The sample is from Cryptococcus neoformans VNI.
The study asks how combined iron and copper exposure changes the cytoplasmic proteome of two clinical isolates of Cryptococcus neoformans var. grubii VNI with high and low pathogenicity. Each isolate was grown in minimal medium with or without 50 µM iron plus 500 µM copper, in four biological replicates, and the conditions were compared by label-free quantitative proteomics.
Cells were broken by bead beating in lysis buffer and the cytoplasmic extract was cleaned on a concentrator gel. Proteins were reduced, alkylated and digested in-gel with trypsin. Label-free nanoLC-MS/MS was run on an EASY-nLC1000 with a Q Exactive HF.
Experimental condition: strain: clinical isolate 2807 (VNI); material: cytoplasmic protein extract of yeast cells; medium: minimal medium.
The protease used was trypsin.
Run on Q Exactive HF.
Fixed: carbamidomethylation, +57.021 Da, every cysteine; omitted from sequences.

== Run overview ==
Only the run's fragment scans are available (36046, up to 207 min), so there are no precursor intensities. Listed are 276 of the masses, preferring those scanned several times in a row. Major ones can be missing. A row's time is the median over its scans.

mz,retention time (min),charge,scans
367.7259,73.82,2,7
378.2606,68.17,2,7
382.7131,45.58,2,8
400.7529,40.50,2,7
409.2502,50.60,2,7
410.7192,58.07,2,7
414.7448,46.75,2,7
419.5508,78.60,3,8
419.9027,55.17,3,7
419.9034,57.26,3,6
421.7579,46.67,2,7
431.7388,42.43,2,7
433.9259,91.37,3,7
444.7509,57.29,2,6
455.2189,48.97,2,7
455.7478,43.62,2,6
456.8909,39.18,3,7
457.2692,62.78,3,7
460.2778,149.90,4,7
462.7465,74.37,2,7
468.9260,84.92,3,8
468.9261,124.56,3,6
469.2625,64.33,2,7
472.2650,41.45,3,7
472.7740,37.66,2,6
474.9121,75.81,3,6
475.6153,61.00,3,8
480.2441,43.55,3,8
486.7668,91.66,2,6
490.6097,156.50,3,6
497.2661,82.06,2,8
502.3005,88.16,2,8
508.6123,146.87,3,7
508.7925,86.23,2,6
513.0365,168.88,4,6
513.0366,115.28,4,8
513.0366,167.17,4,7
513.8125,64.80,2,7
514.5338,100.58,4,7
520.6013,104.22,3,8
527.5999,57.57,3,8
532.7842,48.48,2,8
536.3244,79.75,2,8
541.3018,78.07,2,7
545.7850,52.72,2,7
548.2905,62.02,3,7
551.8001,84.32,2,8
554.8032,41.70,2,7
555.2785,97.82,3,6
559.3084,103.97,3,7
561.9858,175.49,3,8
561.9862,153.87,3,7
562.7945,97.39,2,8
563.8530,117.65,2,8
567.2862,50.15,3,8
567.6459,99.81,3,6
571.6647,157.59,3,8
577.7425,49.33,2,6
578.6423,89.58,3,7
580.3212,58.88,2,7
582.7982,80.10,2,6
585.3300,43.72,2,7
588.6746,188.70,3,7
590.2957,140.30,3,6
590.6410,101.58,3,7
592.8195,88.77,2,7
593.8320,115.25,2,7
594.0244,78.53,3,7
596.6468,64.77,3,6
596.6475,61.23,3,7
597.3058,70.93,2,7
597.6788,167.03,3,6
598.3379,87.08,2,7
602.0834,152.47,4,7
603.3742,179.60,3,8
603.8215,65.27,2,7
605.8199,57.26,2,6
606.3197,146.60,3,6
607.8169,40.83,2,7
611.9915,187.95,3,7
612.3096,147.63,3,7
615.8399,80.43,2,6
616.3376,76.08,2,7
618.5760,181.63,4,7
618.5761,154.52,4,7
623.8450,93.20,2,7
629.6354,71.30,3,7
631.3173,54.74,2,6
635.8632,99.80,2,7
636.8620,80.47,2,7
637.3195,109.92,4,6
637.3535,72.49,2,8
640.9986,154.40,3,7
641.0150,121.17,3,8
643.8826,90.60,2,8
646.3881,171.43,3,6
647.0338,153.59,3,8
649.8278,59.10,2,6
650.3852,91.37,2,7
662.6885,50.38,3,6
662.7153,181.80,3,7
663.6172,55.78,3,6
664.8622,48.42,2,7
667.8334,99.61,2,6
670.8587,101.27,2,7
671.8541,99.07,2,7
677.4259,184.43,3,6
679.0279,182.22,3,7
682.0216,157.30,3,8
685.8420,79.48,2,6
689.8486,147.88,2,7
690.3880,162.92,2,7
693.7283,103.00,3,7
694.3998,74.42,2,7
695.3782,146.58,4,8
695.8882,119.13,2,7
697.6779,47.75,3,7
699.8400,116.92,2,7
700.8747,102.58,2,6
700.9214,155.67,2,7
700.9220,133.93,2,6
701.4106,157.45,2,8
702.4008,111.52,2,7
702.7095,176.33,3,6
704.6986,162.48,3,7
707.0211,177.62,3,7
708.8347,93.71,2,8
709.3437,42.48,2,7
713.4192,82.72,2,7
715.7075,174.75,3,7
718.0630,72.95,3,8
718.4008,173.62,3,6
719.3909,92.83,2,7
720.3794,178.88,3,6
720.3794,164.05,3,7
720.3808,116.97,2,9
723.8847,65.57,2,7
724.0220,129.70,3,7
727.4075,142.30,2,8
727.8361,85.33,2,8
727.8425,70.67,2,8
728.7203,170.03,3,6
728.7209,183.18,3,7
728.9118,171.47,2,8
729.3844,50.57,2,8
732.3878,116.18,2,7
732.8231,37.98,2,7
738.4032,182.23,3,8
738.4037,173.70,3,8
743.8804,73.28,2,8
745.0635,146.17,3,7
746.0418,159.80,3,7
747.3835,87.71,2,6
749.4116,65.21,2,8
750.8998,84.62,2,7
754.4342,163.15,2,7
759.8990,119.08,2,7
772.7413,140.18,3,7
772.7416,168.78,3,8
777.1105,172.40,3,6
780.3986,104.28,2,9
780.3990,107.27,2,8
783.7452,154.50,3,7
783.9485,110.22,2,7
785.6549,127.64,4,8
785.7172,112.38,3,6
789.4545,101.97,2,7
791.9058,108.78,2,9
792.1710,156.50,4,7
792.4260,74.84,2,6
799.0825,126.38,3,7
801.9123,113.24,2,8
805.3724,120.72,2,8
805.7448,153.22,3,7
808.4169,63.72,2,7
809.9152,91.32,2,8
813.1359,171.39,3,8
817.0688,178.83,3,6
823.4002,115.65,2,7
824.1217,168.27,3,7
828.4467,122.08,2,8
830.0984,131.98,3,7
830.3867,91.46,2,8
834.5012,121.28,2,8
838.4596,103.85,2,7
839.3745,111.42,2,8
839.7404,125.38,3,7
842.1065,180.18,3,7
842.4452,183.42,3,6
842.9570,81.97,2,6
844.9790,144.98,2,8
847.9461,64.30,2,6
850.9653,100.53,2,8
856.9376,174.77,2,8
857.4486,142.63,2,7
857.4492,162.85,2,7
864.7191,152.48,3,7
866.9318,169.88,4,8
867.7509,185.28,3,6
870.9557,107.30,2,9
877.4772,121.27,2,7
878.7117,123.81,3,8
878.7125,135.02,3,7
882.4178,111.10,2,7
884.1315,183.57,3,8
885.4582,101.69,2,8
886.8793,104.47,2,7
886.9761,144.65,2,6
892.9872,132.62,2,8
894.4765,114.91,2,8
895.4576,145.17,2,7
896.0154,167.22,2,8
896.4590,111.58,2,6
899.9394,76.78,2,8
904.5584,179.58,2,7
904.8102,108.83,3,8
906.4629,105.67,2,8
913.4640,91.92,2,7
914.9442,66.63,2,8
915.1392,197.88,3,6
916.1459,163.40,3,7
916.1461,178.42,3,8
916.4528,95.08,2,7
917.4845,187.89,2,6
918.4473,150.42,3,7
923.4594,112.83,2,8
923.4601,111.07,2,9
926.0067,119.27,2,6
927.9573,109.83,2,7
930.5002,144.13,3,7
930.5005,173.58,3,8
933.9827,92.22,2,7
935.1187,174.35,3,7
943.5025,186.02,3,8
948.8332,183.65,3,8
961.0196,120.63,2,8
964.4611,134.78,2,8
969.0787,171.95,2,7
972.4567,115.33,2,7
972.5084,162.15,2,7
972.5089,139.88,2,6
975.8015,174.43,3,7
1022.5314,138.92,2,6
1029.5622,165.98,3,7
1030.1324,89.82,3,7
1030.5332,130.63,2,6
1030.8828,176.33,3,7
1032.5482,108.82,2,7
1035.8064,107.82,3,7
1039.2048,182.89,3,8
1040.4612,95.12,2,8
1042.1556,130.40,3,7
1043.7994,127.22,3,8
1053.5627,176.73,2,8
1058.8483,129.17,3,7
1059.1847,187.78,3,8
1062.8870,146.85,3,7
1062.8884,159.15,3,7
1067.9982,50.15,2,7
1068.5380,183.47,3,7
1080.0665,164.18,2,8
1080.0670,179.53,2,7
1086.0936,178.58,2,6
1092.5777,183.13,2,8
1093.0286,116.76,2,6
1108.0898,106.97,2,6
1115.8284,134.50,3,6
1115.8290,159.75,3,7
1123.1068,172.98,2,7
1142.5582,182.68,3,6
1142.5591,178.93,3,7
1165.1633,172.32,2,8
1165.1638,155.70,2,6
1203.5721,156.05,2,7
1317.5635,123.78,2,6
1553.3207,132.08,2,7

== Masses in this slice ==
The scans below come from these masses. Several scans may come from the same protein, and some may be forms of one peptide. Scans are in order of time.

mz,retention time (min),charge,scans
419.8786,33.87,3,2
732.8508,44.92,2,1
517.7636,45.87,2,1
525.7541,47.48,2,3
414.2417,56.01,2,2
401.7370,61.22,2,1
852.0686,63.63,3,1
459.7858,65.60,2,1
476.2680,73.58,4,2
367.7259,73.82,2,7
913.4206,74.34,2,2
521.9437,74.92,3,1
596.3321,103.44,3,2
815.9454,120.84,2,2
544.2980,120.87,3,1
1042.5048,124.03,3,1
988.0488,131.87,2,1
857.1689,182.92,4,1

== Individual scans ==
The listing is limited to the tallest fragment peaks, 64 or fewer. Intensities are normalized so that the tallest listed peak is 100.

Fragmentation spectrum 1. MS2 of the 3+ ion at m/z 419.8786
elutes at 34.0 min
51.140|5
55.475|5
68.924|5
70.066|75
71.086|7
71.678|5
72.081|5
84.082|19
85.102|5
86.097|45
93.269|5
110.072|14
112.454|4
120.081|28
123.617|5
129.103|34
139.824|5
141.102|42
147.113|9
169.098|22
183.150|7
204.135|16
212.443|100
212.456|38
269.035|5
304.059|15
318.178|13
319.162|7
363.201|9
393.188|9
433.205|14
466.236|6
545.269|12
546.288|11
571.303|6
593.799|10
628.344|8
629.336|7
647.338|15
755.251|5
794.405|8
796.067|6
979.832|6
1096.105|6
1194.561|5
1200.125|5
Assignment: unknown

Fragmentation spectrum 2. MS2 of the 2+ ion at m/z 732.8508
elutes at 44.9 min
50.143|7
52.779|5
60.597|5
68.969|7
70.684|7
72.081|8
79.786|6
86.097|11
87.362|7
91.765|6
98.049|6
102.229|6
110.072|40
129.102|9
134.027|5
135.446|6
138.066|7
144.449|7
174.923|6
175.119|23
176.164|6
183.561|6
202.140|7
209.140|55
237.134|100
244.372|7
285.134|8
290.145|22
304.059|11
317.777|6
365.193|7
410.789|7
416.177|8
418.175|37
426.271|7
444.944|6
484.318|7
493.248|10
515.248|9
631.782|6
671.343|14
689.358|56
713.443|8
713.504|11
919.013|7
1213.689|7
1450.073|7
Assignment: HVGAQGYGYLEDR
Confidence: 90%
Protein: Glutamine synthetase (CNAG_00457, J9VJ14)
Annotated peaks:
  175.119 y1+
  290.145 y2+
  237.134 b2+
  365.193 b4+
  493.248 b5+
  515.248 y4-NH3+
  209.140 a2+
  72.081 immonium V
  86.097 immonium L/I
  110.072 immonium H

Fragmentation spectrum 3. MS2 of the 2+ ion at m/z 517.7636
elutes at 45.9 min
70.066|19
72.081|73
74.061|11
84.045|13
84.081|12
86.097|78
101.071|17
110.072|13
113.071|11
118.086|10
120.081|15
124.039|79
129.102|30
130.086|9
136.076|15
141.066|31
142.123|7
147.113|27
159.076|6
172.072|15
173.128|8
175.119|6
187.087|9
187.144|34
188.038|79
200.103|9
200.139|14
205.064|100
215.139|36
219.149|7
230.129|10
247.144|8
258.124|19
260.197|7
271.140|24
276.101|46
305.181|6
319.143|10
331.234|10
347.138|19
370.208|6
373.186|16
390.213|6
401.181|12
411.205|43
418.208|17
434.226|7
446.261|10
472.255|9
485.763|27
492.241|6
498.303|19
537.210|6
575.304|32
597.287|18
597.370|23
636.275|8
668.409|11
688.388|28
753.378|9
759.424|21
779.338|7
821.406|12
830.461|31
Assignment: GM(ox)AAIEDAIK
Confidence: 99%
Protein: Glutamine synthetase (CNAG_00457, J9VJ14)
Annotated peaks:
  147.113 y1+
  260.197 y2+
  331.234 y3+
  446.261 y4+
  575.304 y5+
  688.388 y6+
  759.424 y7+
  830.461 y8+
  205.064 b2+
  276.101 b3+
  347.138 b4+
  129.102 y1-H2O+
  130.086 y1-NH3+
  141.066 b2-CH4SO+
  319.143 a4+
  485.763 parent-CH4SO++
  84.045 immonium E-H2O
  84.081 immonium K-NH3
  86.097 immonium L/I

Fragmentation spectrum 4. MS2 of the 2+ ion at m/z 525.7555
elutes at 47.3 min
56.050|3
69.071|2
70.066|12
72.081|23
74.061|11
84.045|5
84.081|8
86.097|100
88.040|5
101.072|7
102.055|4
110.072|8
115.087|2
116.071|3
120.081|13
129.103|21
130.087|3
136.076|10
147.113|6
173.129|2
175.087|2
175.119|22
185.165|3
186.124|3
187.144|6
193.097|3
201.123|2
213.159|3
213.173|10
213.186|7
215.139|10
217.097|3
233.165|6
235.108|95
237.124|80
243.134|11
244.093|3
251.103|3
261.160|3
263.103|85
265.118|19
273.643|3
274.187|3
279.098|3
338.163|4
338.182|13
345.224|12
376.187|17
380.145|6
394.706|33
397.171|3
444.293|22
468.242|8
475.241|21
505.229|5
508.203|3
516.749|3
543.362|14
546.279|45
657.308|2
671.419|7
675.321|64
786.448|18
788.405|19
Assignment: DFIEAHYR
Confidence: 99%
Protein: Glutamine synthetase (CNAG_00457, J9VJ14)
Annotated peaks:
  175.119 y1+
  338.182 y2+
  475.241 y3+
  546.279 y4+
  273.643 y4++
  675.321 y5+
  338.163 y5++
  788.405 y6+
  394.706 y6++
  468.242 y7++
  263.103 b2+
  376.187 b3+
  505.229 b4+
  657.308 y5-H2O+
  88.040 a1+
  235.108 a2+
  516.749 parent-H2O++
  215.139 int IE-CO
  233.165 int FI-CO
  243.134 int IE
  261.160 int FI
  84.045 immonium E-H2O
  86.097 immonium L/I
  102.055 immonium E
  110.072 immonium H
  120.081 immonium F
  136.076 immonium Y
Further peaks fit a co-eluting peptide: TYDQVVAVR, 2+, precursor 525.78. Ions: b2+ 265.118, y2+ 274.187, y3+ 345.224, b3+ 380.145, y4+ 444.293, b4+ 508.203, y5+ 543.362, y6+ 671.419, y7+ 786.448

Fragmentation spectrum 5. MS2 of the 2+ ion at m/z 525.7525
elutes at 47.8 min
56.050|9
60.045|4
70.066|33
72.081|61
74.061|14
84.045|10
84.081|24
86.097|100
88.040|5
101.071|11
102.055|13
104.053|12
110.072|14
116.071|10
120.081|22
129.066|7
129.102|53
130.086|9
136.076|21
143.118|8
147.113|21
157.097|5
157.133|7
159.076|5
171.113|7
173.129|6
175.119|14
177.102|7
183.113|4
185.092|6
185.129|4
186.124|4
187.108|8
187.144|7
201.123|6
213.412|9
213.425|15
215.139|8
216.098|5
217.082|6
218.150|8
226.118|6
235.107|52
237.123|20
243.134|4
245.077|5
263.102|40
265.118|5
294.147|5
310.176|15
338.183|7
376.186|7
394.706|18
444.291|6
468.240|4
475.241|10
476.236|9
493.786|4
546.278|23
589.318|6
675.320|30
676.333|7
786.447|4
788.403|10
Same precursor as scan 4. Recurring here: scan 4's y1+, y2+, y3+, y4+, y5+, y6+, y6++ and y7++.
Assignment: DFIEAHYR
Confidence: 99%
Protein: Glutamine synthetase (CNAG_00457, J9VJ14)
Annotated peaks:
  175.119 y1+
  338.183 y2+
  475.241 y3+
  546.278 y4+
  675.320 y5+
  788.403 y6+
  394.706 y6++
  468.240 y7++
  263.102 b2+
  376.186 b3+
  88.040 a1+
  235.107 a2+
  215.139 int IE-CO
  243.134 int IE
  84.045 immonium E-H2O
  86.097 immonium L/I
  102.055 immonium E
  110.072 immonium H
  120.081 immonium F
  136.076 immonium Y

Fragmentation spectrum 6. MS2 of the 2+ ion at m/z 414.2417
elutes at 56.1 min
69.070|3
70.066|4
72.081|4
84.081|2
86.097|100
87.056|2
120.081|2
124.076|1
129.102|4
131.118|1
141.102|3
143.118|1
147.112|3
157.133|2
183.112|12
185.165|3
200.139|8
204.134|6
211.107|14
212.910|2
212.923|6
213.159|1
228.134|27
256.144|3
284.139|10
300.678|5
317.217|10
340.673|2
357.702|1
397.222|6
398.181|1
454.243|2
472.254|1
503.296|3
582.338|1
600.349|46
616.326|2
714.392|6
Assignment: no peptide assigned

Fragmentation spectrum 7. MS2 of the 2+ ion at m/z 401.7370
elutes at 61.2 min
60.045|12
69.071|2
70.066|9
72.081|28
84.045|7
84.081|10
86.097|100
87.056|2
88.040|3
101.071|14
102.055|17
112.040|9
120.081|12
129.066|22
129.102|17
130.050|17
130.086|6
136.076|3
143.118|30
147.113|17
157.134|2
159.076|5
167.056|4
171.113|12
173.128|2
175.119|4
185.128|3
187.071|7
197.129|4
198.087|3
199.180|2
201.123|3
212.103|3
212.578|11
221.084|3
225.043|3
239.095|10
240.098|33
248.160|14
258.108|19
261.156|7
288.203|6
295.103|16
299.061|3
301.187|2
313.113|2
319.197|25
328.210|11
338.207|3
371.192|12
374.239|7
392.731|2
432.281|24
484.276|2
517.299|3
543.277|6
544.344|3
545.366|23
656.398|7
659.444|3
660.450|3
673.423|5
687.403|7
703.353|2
Assignment: (ac)-SQLIATK
Confidence: 99%
Protein: Glutamine synthetase (CNAG_00457, J9VJ14)
Annotated peaks:
  147.113 y1+
  248.160 y2+
  319.197 y3+
  432.281 y4+
  545.366 y5+
  673.423 y6+
  130.050 b1+
  258.108 b2+
  371.192 b3+
  484.276 b4+
  129.102 y1-H2O+
  130.086 y1-NH3+
  301.187 y3-H2O+
  656.398 y6-NH3+
  328.210 y6-H2O++
  240.098 b2-H2O+
  102.055 a1+
  392.731 parent-H2O++
  157.134 int IA-CO
  185.128 int IA
  60.045 immonium S
  84.045 immonium Q-NH3
  84.081 immonium K-NH3
  86.097 immonium L/I
  101.071 immonium Q

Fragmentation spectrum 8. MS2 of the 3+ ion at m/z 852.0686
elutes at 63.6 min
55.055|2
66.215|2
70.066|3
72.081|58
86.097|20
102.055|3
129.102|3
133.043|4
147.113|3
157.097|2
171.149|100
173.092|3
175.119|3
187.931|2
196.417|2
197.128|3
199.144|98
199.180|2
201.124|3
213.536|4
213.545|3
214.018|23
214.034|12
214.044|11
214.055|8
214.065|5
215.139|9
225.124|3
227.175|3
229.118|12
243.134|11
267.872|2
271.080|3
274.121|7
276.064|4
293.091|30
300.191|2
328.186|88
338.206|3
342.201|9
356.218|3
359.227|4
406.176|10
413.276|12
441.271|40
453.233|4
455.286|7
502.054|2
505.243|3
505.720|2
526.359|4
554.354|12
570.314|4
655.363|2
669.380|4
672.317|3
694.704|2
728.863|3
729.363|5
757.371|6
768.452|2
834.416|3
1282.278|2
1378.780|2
Assignment: VVEILDVDSEEQEGATHNEQNAK
Confidence: 90%
Protein: 26S proteasome regulatory subunit 6A (CNAG_06153, J9W2N9)
Annotated peaks:
  147.113 y1+
  199.144 b2+
  328.186 b3+
  441.271 b4+
  554.354 b5+
  669.380 b6+
  768.452 b7+
  129.102 y1-H2O+
  201.124 y2-NH3+
  171.149 a2+
  300.191 a3+
  413.276 a4+
  526.359 a5+
  173.092 int AT
  199.180 int IL-CO
  215.139 int EI-CO
  225.124 int EI-H2O
  227.175 int IL
  229.118 int VE
  243.134 int EI
  338.206 int EIL-H2O
  342.201 int VEI
  356.218 int EIL
  455.286 int VEIL
  72.081 immonium V
  86.097 immonium L/I
  102.055 immonium E

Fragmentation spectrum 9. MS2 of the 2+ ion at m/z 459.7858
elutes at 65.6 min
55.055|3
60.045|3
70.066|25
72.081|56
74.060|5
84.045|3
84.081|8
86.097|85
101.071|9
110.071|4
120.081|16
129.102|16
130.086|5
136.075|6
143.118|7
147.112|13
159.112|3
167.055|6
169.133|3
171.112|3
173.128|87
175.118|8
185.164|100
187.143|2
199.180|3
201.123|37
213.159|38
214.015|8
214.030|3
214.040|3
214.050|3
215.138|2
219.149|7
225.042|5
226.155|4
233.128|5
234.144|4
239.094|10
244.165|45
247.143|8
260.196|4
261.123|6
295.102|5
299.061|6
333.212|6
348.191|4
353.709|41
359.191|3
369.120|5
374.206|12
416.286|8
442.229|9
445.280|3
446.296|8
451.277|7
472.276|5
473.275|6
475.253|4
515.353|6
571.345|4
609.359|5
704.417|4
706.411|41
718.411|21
Assignment: VLPYLVSK
Confidence: 99%
Protein: 26S proteasome regulatory subunit 6A (CNAG_06153, J9W2N9)
Annotated peaks:
  147.112 y1+
  234.144 y2+
  333.212 y3+
  446.296 y4+
  609.359 y5+
  706.411 y6+
  353.709 y6++
  213.159 b2+
  473.275 b4+
  129.102 y1-H2O+
  130.086 y1-NH3+
  215.138 y4-NH3++
  185.164 a2+
  445.280 a4+
  451.277 parent-NH3++
  233.128 int PY-CO
  261.123 int PY
  374.206 int LPY
  60.045 immonium S
  70.066 immonium P
  72.081 immonium V
  84.081 immonium K-NH3
  86.097 immonium L/I
  136.075 immonium Y
Further peaks fit a co-eluting peptide: TVFVIDPK, 2+, precursor 459.77. Ions: b2+ 201.123, y2+ 244.165, b3+ 348.191, y3+ 359.191, y4+ 472.276, y5+ 571.345, y6+ 718.411

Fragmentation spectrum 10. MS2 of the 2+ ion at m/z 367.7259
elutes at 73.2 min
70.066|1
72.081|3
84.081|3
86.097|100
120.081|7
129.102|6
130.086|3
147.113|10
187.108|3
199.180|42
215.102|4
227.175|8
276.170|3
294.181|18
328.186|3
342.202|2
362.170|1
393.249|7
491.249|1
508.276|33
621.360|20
Assignment: none found

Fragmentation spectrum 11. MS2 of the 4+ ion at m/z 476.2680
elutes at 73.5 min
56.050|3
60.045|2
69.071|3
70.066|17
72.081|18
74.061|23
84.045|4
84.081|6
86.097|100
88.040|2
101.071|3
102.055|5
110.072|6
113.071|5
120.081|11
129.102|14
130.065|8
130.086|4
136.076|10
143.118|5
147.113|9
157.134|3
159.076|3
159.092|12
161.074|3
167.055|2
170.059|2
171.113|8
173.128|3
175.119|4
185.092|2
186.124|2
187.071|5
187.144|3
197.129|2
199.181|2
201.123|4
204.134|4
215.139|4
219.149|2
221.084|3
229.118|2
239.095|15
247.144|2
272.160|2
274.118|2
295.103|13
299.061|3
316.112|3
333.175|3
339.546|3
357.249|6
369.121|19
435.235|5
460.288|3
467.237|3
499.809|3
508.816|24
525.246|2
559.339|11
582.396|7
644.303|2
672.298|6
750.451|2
Assignment: IGEEWGITPSLHPKPLK
Confidence: 99%
Protein: Glutamine synthetase (CNAG_00457, J9VJ14)
Annotated peaks:
  147.113 y1+
  74.061 y1++
  357.249 y3+
  582.396 y5+
  460.288 y8++
  508.816 y9++
  339.546 y9+++
  559.339 y10++
  171.113 b2+
  672.298 b6+
  129.102 y1-H2O+
  130.086 y1-NH3+
  499.809 y9-H2O++
  143.118 a2+
  272.160 a3+
  644.303 a6+
  159.076 int GE-CO
  173.128 int SL-CO
  185.092 int PS
  187.071 int GE
  187.144 int IT-CO
  197.129 int IT-H2O
  201.123 int SL
  215.139 int IT
  316.112 int GEE
  435.235 int PSLH
  60.045 immonium S
  70.066 immonium P
  84.045 immonium E-H2O
  84.081 immonium K-NH3
  86.097 immonium L/I
  102.055 immonium E
  110.072 immonium H
  159.092 immonium W

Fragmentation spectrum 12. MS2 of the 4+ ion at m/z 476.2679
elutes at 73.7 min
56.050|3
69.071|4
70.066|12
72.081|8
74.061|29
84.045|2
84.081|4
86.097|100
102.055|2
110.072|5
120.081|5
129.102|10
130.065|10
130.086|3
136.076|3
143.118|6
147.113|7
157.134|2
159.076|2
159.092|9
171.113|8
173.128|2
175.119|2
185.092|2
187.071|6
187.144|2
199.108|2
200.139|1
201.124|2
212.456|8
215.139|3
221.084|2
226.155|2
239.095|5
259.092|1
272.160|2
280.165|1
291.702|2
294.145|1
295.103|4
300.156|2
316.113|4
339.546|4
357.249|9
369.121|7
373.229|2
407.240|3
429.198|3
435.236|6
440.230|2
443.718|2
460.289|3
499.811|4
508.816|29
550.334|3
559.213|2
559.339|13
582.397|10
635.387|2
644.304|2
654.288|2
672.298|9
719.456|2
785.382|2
The same precursor as scan 11 and at about the same time. The peaks in common include scan 11's y1+, y1++, y3+, y5+, y8++, y9++, y9+++ and y10++.
Assignment: IGEEWGITPSLHPKPLK
Confidence: 99%
Protein: Glutamine synthetase (CNAG_00457, J9VJ14)
Annotated peaks:
  147.113 y1+
  74.061 y1++
  357.249 y3+
  582.397 y5+
  291.702 y5++
  719.456 y6+
  460.289 y8++
  508.816 y9++
  339.546 y9+++
  559.339 y10++
  373.229 y10+++
  171.113 b2+
  300.156 b3+
  429.198 b4+
  672.298 b6+
  785.382 b7+
  129.102 y1-H2O+
  130.086 y1-NH3+
  499.811 y9-H2O++
  550.334 y10-H2O++
  635.387 y12-H2O++
  654.288 b6-H2O+
  143.118 a2+
  272.160 a3+
  644.304 a6+
  159.076 int GE-CO
  173.128 int SL-CO
  185.092 int PS
  187.071 int GE
  187.144 int IT-CO
  199.108 int TP
  201.124 int SL
  215.139 int IT
  226.155 int PK
  259.092 int EE
  316.113 int GEE
  435.236 int PSLH
  70.066 immonium P
  84.045 immonium E-H2O
  84.081 immonium K-NH3
  86.097 immonium L/I
  102.055 immonium E
  110.072 immonium H
  159.092 immonium W

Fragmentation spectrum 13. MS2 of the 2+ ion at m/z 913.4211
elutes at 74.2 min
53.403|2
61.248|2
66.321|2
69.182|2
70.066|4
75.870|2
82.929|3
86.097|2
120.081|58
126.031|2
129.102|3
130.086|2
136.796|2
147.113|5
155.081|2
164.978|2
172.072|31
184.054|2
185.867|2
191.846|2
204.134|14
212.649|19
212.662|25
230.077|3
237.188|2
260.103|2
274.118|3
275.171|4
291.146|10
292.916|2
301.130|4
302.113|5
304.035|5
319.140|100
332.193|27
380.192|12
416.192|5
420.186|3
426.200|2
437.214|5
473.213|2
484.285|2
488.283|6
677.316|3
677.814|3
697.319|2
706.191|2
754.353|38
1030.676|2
Assignment: NGFPGPQGPYYCGVGAGK
Confidence: 99%
Protein: Glutamine synthetase (CNAG_00457, J9VJ14)
Annotated peaks:
  147.113 y1+
  204.134 y2+
  275.171 y3+
  332.193 y4+
  488.283 y6+
  677.316 y13++
  754.353 y15++
  172.072 b2+
  319.140 b3+
  416.192 b4+
  473.213 b5+
  129.102 y1-H2O+
  130.086 y1-NH3+
  697.319 y14-NH3++
  301.130 b3-H2O+
  302.113 b3-NH3+
  291.146 a3+
  155.081 int PG
  380.192 int PGPQ
  437.214 int PGPQG
  70.066 immonium P
  120.081 immonium F
  677.814 y13++ iso1

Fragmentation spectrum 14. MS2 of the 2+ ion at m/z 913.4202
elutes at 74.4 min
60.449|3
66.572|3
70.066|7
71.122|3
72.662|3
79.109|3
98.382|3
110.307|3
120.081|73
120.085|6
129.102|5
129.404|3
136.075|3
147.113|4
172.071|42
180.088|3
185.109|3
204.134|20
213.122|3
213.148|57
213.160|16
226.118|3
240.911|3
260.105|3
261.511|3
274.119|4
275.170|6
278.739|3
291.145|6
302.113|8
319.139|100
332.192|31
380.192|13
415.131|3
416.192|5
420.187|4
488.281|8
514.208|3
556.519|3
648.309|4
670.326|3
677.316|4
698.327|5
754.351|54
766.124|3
The same precursor as scan 13 and at about the same time. Shared peaks include scan 13's b4+, y1+, y2+, y3+, y4+, y6+, y13++ and y15++.
Assignment: NGFPGPQGPYYCGVGAGK
Confidence: 99%
Protein: Glutamine synthetase (CNAG_00457, J9VJ14)
Annotated peaks:
  147.113 y1+
  204.134 y2+
  275.170 y3+
  332.192 y4+
  488.281 y6+
  648.309 y7+
  677.316 y13++
  754.351 y15++
  172.071 b2+
  319.139 b3+
  416.192 b4+
  698.327 b7+
  129.102 y1-H2O+
  302.113 b3-NH3+
  291.145 a3+
  670.326 a7+
  226.118 int PQ
  380.192 int PGPQ
  70.066 immonium P
  120.081 immonium F
  136.075 immonium Y

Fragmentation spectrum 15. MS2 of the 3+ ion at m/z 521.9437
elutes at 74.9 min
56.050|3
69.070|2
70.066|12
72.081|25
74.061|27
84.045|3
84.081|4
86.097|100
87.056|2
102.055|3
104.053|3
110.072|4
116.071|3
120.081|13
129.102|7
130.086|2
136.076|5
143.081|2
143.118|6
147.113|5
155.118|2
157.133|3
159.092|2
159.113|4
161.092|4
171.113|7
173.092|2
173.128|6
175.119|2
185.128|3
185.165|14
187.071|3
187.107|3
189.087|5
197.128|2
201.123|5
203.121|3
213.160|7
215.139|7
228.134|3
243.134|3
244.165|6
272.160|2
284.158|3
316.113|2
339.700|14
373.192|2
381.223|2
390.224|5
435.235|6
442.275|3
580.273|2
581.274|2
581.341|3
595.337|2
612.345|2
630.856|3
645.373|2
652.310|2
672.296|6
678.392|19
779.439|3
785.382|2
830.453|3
Against scan 12, this peptide measures about 338.23 Da lighter. Recurring here: scan 12's b2+, b6+, b7+, y1+ and y1++. Shifted by that mass, divided by the ion's charge: that scan's y5+ to 244.165 (y2+ here), y6+ to 381.223 (y3+ here), y9++ to 339.700 (y6++ here), y10++ to 390.224 (y7++ here).
Assignment: IGEEWGITPSLHPK
Confidence: 99%
Protein: Glutamine synthetase (CNAG_00457, J9VJ14)
Annotated peaks:
  147.113 y1+
  74.061 y1++
  244.165 y2+
  381.223 y3+
  581.341 y5+
  678.392 y6+
  339.700 y6++
  779.439 y7+
  390.224 y7++
  171.113 b2+
  672.296 b6+
  785.382 b7+
  129.102 y1-H2O+
  130.086 y1-NH3+
  143.118 a2+
  272.160 a3+
  173.128 int SL-CO
  187.071 int GE
  197.128 int IT-H2O
  201.123 int SL
  215.139 int IT
  316.113 int GEE
  435.235 int PSLH
  70.066 immonium P
  84.045 immonium E-H2O
  84.081 immonium K-NH3
  86.097 immonium L/I
  102.055 immonium E
  110.072 immonium H
  159.092 immonium W

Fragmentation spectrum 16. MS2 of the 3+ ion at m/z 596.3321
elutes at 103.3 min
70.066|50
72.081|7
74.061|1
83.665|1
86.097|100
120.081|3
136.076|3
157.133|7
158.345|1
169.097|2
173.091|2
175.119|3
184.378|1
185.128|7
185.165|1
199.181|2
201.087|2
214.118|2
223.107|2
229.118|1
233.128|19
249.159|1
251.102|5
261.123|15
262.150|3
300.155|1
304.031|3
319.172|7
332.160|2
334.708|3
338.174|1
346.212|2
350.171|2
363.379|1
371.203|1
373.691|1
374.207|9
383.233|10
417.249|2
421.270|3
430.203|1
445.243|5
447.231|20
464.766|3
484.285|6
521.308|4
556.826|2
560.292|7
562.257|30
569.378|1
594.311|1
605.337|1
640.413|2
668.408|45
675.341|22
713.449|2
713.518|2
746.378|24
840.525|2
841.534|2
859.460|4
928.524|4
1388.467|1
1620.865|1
Assignment: RVDLLAPYLALDQGSR
Confidence: 99%
Protein: Glutamine synthetase (CNAG_00457, J9VJ14)
Annotated peaks:
  175.119 y1+
  262.150 y2+
  319.172 y3+
  447.231 y4+
  562.257 y5+
  675.341 y6+
  338.174 y6++
  746.378 y7+
  373.691 y7++
  859.460 y8+
  560.292 y10++
  371.203 b3+
  484.285 b4+
  668.408 b6+
  334.708 b6++
  383.233 b7++
  928.524 b8+
  464.766 b8++
  521.308 b9++
  556.826 b10++
  430.203 y4-NH3+
  120.081 b2-NH3++
  640.413 a6+
  157.133 int LA-CO
  169.097 int AP
  185.128 int LA
  229.118 int DL
  233.128 int PY-CO
  261.123 int PY
  300.155 int ALD
  332.160 int APY
  374.207 int PYL
  445.243 int LAPY
  70.066 immonium P
  72.081 immonium V
  86.097 immonium L/I
  136.076 immonium Y

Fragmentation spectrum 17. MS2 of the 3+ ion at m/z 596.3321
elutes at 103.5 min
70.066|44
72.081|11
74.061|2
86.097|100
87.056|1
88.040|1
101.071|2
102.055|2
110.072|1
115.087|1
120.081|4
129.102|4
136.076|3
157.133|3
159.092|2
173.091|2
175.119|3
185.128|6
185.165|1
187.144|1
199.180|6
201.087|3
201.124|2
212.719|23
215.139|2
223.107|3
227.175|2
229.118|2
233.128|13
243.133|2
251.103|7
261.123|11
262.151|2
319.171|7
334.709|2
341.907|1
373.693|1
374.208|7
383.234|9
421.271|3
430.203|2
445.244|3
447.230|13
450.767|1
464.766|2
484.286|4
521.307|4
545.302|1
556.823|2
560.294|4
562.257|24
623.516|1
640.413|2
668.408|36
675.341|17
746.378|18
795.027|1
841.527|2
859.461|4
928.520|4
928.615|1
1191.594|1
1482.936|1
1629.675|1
The same precursor as scan 16 and at about the same time. Shared peaks include scan 16's y3+, y4+, y5+, y6+, y7+, y7++, y8+ and y10++.
Assignment: RVDLLAPYLALDQGSR
Confidence: 99%
Protein: Glutamine synthetase (CNAG_00457, J9VJ14)
Annotated peaks:
  175.119 y1+
  262.151 y2+
  319.171 y3+
  447.230 y4+
  562.257 y5+
  675.341 y6+
  746.378 y7+
  373.693 y7++
  859.461 y8+
  560.294 y10++
  484.286 b4+
  668.408 b6+
  334.709 b6++
  383.234 b7++
  928.520 b8+
  464.766 b8++
  521.307 b9++
  556.823 b10++
  430.203 y4-NH3+
  640.413 a6+
  157.133 int LA-CO
  185.128 int LA
  199.180 int LL-CO
  201.124 int DL-CO
  227.175 int LL
  229.118 int DL
  233.128 int PY-CO
  261.123 int PY
  374.208 int PYL
  445.244 int LAPY
  70.066 immonium P
  72.081 immonium V
  86.097 immonium L/I
  88.040 immonium D
  101.071 immonium Q
  136.076 immonium Y

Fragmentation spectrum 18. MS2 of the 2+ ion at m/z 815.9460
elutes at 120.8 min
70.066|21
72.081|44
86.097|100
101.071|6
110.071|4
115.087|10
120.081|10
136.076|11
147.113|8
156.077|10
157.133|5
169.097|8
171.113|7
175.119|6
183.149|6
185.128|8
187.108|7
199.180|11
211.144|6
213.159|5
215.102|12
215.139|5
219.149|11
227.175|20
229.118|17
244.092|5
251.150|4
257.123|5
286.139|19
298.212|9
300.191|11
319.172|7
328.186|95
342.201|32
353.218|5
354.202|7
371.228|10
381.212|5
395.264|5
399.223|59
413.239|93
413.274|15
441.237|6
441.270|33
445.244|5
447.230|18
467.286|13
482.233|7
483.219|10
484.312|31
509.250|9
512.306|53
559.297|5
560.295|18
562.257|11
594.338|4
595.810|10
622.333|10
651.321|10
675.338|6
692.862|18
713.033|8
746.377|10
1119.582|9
Against scan 16, this peptide measures about 156.10 Da lighter. Recurring here: that scan's y1+, y3+, y4+, y5+, y6+, y7+ and y10++. Shifted by that mass: that scan's b3+ to 215.102 (b2+ here), b4+ to 328.186 (b3+ here), b6+ to 512.306 (b5+ here).
Assignment: VDLLAPYLALDQGSR
Confidence: 99%
Protein: Glutamine synthetase (CNAG_00457, J9VJ14)
Annotated peaks:
  175.119 y1+
  319.172 y3+
  447.230 y4+
  562.257 y5+
  675.338 y6+
  746.377 y7+
  1119.582 y10+
  560.295 y10++
  595.810 y11++
  215.102 b2+
  328.186 b3+
  441.270 b4+
  512.306 b5+
  187.108 a2+
  300.191 a3+
  413.274 a4+
  484.312 a5+
  157.133 int LA-CO
  169.097 int AP
  185.128 int LA
  199.180 int LL-CO
  227.175 int LL
  229.118 int DL
  244.092 int DQ
  298.212 int LLA
  342.201 int DLL
  395.264 int LLAP
  413.239 int DLLA
  445.244 int LAPY
  70.066 immonium P
  72.081 immonium V
  86.097 immonium L/I
  101.071 immonium Q
  136.076 immonium Y

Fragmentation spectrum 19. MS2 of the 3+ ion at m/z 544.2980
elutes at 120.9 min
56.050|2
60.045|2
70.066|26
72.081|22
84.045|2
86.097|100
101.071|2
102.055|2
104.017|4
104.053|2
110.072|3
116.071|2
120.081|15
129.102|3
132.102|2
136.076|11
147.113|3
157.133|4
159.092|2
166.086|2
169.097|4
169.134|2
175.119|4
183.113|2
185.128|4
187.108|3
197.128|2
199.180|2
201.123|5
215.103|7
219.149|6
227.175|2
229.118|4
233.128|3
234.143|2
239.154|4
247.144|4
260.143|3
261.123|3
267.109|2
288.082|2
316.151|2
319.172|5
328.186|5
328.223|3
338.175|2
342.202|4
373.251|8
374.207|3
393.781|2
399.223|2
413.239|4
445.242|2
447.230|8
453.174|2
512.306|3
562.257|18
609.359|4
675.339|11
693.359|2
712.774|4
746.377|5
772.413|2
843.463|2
The same neutral mass as scan 18, at another charge and at about the same time. Shared peaks include that scan's b3+, b5+, y1+, y3+, y4+, y5+, y6+ and y7+.
Assignment: VDLLAPYLALDQGSR
Confidence: 99%
Protein: Glutamine synthetase (CNAG_00457, J9VJ14)
Annotated peaks:
  175.119 y1+
  319.172 y3+
  447.230 y4+
  562.257 y5+
  675.339 y6+
  338.175 y6++
  746.377 y7+
  215.103 b2+
  328.186 b3+
  512.306 b5+
  609.359 b6+
  187.108 a2+
  157.133 int LA-CO
  169.097 int AP
  185.128 int LA
  199.180 int LL-CO
  201.123 int DL-CO
  227.175 int LL
  229.118 int DL
  233.128 int PY-CO
  261.123 int PY
  342.202 int DLL
  374.207 int PYL
  413.239 int DLLA
  445.242 int LAPY
  60.045 immonium S
  70.066 immonium P
  72.081 immonium V
  84.045 immonium Q-NH3
  86.097 immonium L/I
  101.071 immonium Q
  136.076 immonium Y

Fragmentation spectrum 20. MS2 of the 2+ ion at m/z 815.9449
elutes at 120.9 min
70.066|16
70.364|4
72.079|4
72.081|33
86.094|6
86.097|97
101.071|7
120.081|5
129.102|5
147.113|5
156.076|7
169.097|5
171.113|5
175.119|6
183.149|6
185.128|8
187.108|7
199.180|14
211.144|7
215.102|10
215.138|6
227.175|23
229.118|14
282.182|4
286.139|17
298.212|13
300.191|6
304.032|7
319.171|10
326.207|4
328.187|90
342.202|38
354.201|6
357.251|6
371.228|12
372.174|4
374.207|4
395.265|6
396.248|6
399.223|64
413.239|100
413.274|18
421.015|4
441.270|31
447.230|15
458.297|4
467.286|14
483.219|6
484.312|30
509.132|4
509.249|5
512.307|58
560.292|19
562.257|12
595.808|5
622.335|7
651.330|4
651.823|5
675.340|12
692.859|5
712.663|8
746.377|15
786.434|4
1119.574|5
Same precursor as scan 18 and at about the same time. The peaks in common include that scan's y3+, y4+, y5+, y6+, y7+, y10+, y10++ and y11++.
Assignment: VDLLAPYLALDQGSR
Confidence: 99%
Protein: Glutamine synthetase (CNAG_00457, J9VJ14)
Annotated peaks:
  175.119 y1+
  319.171 y3+
  447.230 y4+
  562.257 y5+
  675.340 y6+
  746.377 y7+
  1119.574 y10+
  560.292 y10++
  595.808 y11++
  215.102 b2+
  328.187 b3+
  441.270 b4+
  512.307 b5+
  187.108 a2+
  300.191 a3+
  413.274 a4+
  484.312 a5+
  169.097 int AP
  185.128 int LA
  199.180 int LL-CO
  227.175 int LL
  229.118 int DL
  282.182 int LAP
  298.212 int LLA
  342.202 int DLL
  374.207 int PYL
  395.265 int LLAP
  413.239 int DLLA
  70.066 immonium P
  72.081 immonium V
  86.097 immonium L/I
  101.071 immonium Q

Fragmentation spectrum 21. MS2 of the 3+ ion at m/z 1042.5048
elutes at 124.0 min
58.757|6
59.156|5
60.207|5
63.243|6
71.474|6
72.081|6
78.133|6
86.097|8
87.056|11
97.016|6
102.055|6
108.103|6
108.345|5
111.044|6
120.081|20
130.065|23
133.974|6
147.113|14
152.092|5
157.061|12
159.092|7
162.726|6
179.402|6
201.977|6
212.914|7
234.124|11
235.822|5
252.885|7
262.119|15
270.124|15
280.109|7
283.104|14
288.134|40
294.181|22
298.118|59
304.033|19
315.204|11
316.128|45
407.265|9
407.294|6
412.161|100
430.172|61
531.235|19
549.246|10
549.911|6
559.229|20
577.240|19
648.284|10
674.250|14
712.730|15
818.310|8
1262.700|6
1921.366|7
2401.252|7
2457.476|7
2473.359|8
Assignment: EWNFDGSSTNQAPADNSDVFLRPVAIFK
Confidence: 60%
Protein: Glutamine synthetase (CNAG_00457, J9VJ14), if the peptide is right
Annotated peaks:
  147.113 y1+
  294.181 y2+
  407.265 y3+
  316.128 b2+
  430.172 b3+
  577.240 b4+
  298.118 b2-H2O+
  412.161 b3-H2O+
  559.229 b4-H2O+
  674.250 b5-H2O+
  818.310 b7-H2O+
  102.055 a1+
  288.134 a2+
  549.246 a4+
  234.124 int NF-CO
  262.119 int NF
  72.081 immonium V
  86.097 immonium L/I
  87.056 immonium N
  120.081 immonium F
  159.092 immonium W

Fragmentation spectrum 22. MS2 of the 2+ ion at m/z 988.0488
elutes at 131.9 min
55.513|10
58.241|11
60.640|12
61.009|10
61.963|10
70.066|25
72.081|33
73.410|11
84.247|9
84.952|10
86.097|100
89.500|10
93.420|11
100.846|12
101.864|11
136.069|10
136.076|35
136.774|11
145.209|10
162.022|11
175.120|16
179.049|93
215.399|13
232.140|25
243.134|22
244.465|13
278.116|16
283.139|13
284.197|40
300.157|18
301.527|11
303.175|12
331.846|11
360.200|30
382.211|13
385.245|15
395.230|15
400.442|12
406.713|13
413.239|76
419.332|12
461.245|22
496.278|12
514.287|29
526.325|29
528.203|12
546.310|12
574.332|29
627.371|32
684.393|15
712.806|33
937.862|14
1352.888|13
Assignment: GIIELTGPYGLSTVLTGAGR
Confidence: 99%
Protein: NADH-ubiquinone oxidoreductase chain 5 (ND5, Q85T01)
Annotated peaks:
  175.120 y1+
  232.140 y2+
  303.175 y3+
  360.200 y4+
  461.245 y5+
  574.332 y6+
  284.197 b3+
  413.239 b4+
  526.325 b5+
  627.371 b6+
  684.393 b7+
  395.230 b4-H2O+
  385.245 a4+
  243.134 int IE
  70.066 immonium P
  72.081 immonium V
  86.097 immonium L/I
  136.076 immonium Y

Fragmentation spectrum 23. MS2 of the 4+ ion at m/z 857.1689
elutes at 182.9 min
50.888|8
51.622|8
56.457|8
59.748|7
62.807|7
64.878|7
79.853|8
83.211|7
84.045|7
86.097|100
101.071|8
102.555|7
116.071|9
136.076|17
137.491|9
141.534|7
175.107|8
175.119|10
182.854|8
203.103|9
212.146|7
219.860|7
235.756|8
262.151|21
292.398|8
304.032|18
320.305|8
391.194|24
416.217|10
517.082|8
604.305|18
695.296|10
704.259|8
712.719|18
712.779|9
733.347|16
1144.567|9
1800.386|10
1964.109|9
Assignment: unidentified

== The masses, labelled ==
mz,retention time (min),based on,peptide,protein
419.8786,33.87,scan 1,no label,-
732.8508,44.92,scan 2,HVGAQGYGYLEDR,Glutamine synthetase (J9VJ14)
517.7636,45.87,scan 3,GM(ox)AAIEDAIK,Glutamine synthetase (J9VJ14)
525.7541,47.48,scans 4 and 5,DFIEAHYR,Glutamine synthetase (J9VJ14)
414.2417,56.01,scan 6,no label,-
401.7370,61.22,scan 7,(ac)-SQLIATK,Glutamine synthetase (J9VJ14)
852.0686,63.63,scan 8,VVEILDVDSEEQEGATHNEQNAK,26S proteasome regulatory subunit 6A (J9W2N9)
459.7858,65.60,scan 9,VLPYLVSK,26S proteasome regulatory subunit 6A (J9W2N9)
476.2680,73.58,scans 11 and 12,IGEEWGITPSLHPKPLK,Glutamine synthetase (J9VJ14)
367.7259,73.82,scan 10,no label,-
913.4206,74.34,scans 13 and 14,NGFPGPQGPYYCGVGAGK,Glutamine synthetase (J9VJ14)
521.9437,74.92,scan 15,IGEEWGITPSLHPK,Glutamine synthetase (J9VJ14)
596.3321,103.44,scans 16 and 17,RVDLLAPYLALDQGSR,Glutamine synthetase (J9VJ14)
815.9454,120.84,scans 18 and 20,VDLLAPYLALDQGSR,Glutamine synthetase (J9VJ14)
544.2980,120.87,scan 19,VDLLAPYLALDQGSR,Glutamine synthetase (J9VJ14)
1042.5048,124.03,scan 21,EWNFDGSSTNQAPADNSDVFLRPVAIFK (uncertain),"Glutamine synthetase (J9VJ14), if the peptide is right"
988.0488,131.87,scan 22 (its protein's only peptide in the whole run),GIIELTGPYGLSTVLTGAGR,ND5 (rests on one peptide)
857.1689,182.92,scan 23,no label,-

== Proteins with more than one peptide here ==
- Scans 2, 3, 4, 5, 7, 11, 12, 13, 14, 15, 16, 17, 18, 19 and 20: 9 peptides of Glutamine synthetase (CNAG_00457, J9VJ14). These scans cover residues 2-24, 150-167, 172-179, 226-242, 265-274 and 323-335 of its 358 residues. Scan 21 may belong here too.
- Scans 8 and 9: 2 peptides of 26S proteasome regulatory subunit 6A (CNAG_06153, J9W2N9). These scans cover residues 114-144 of its 465 residues.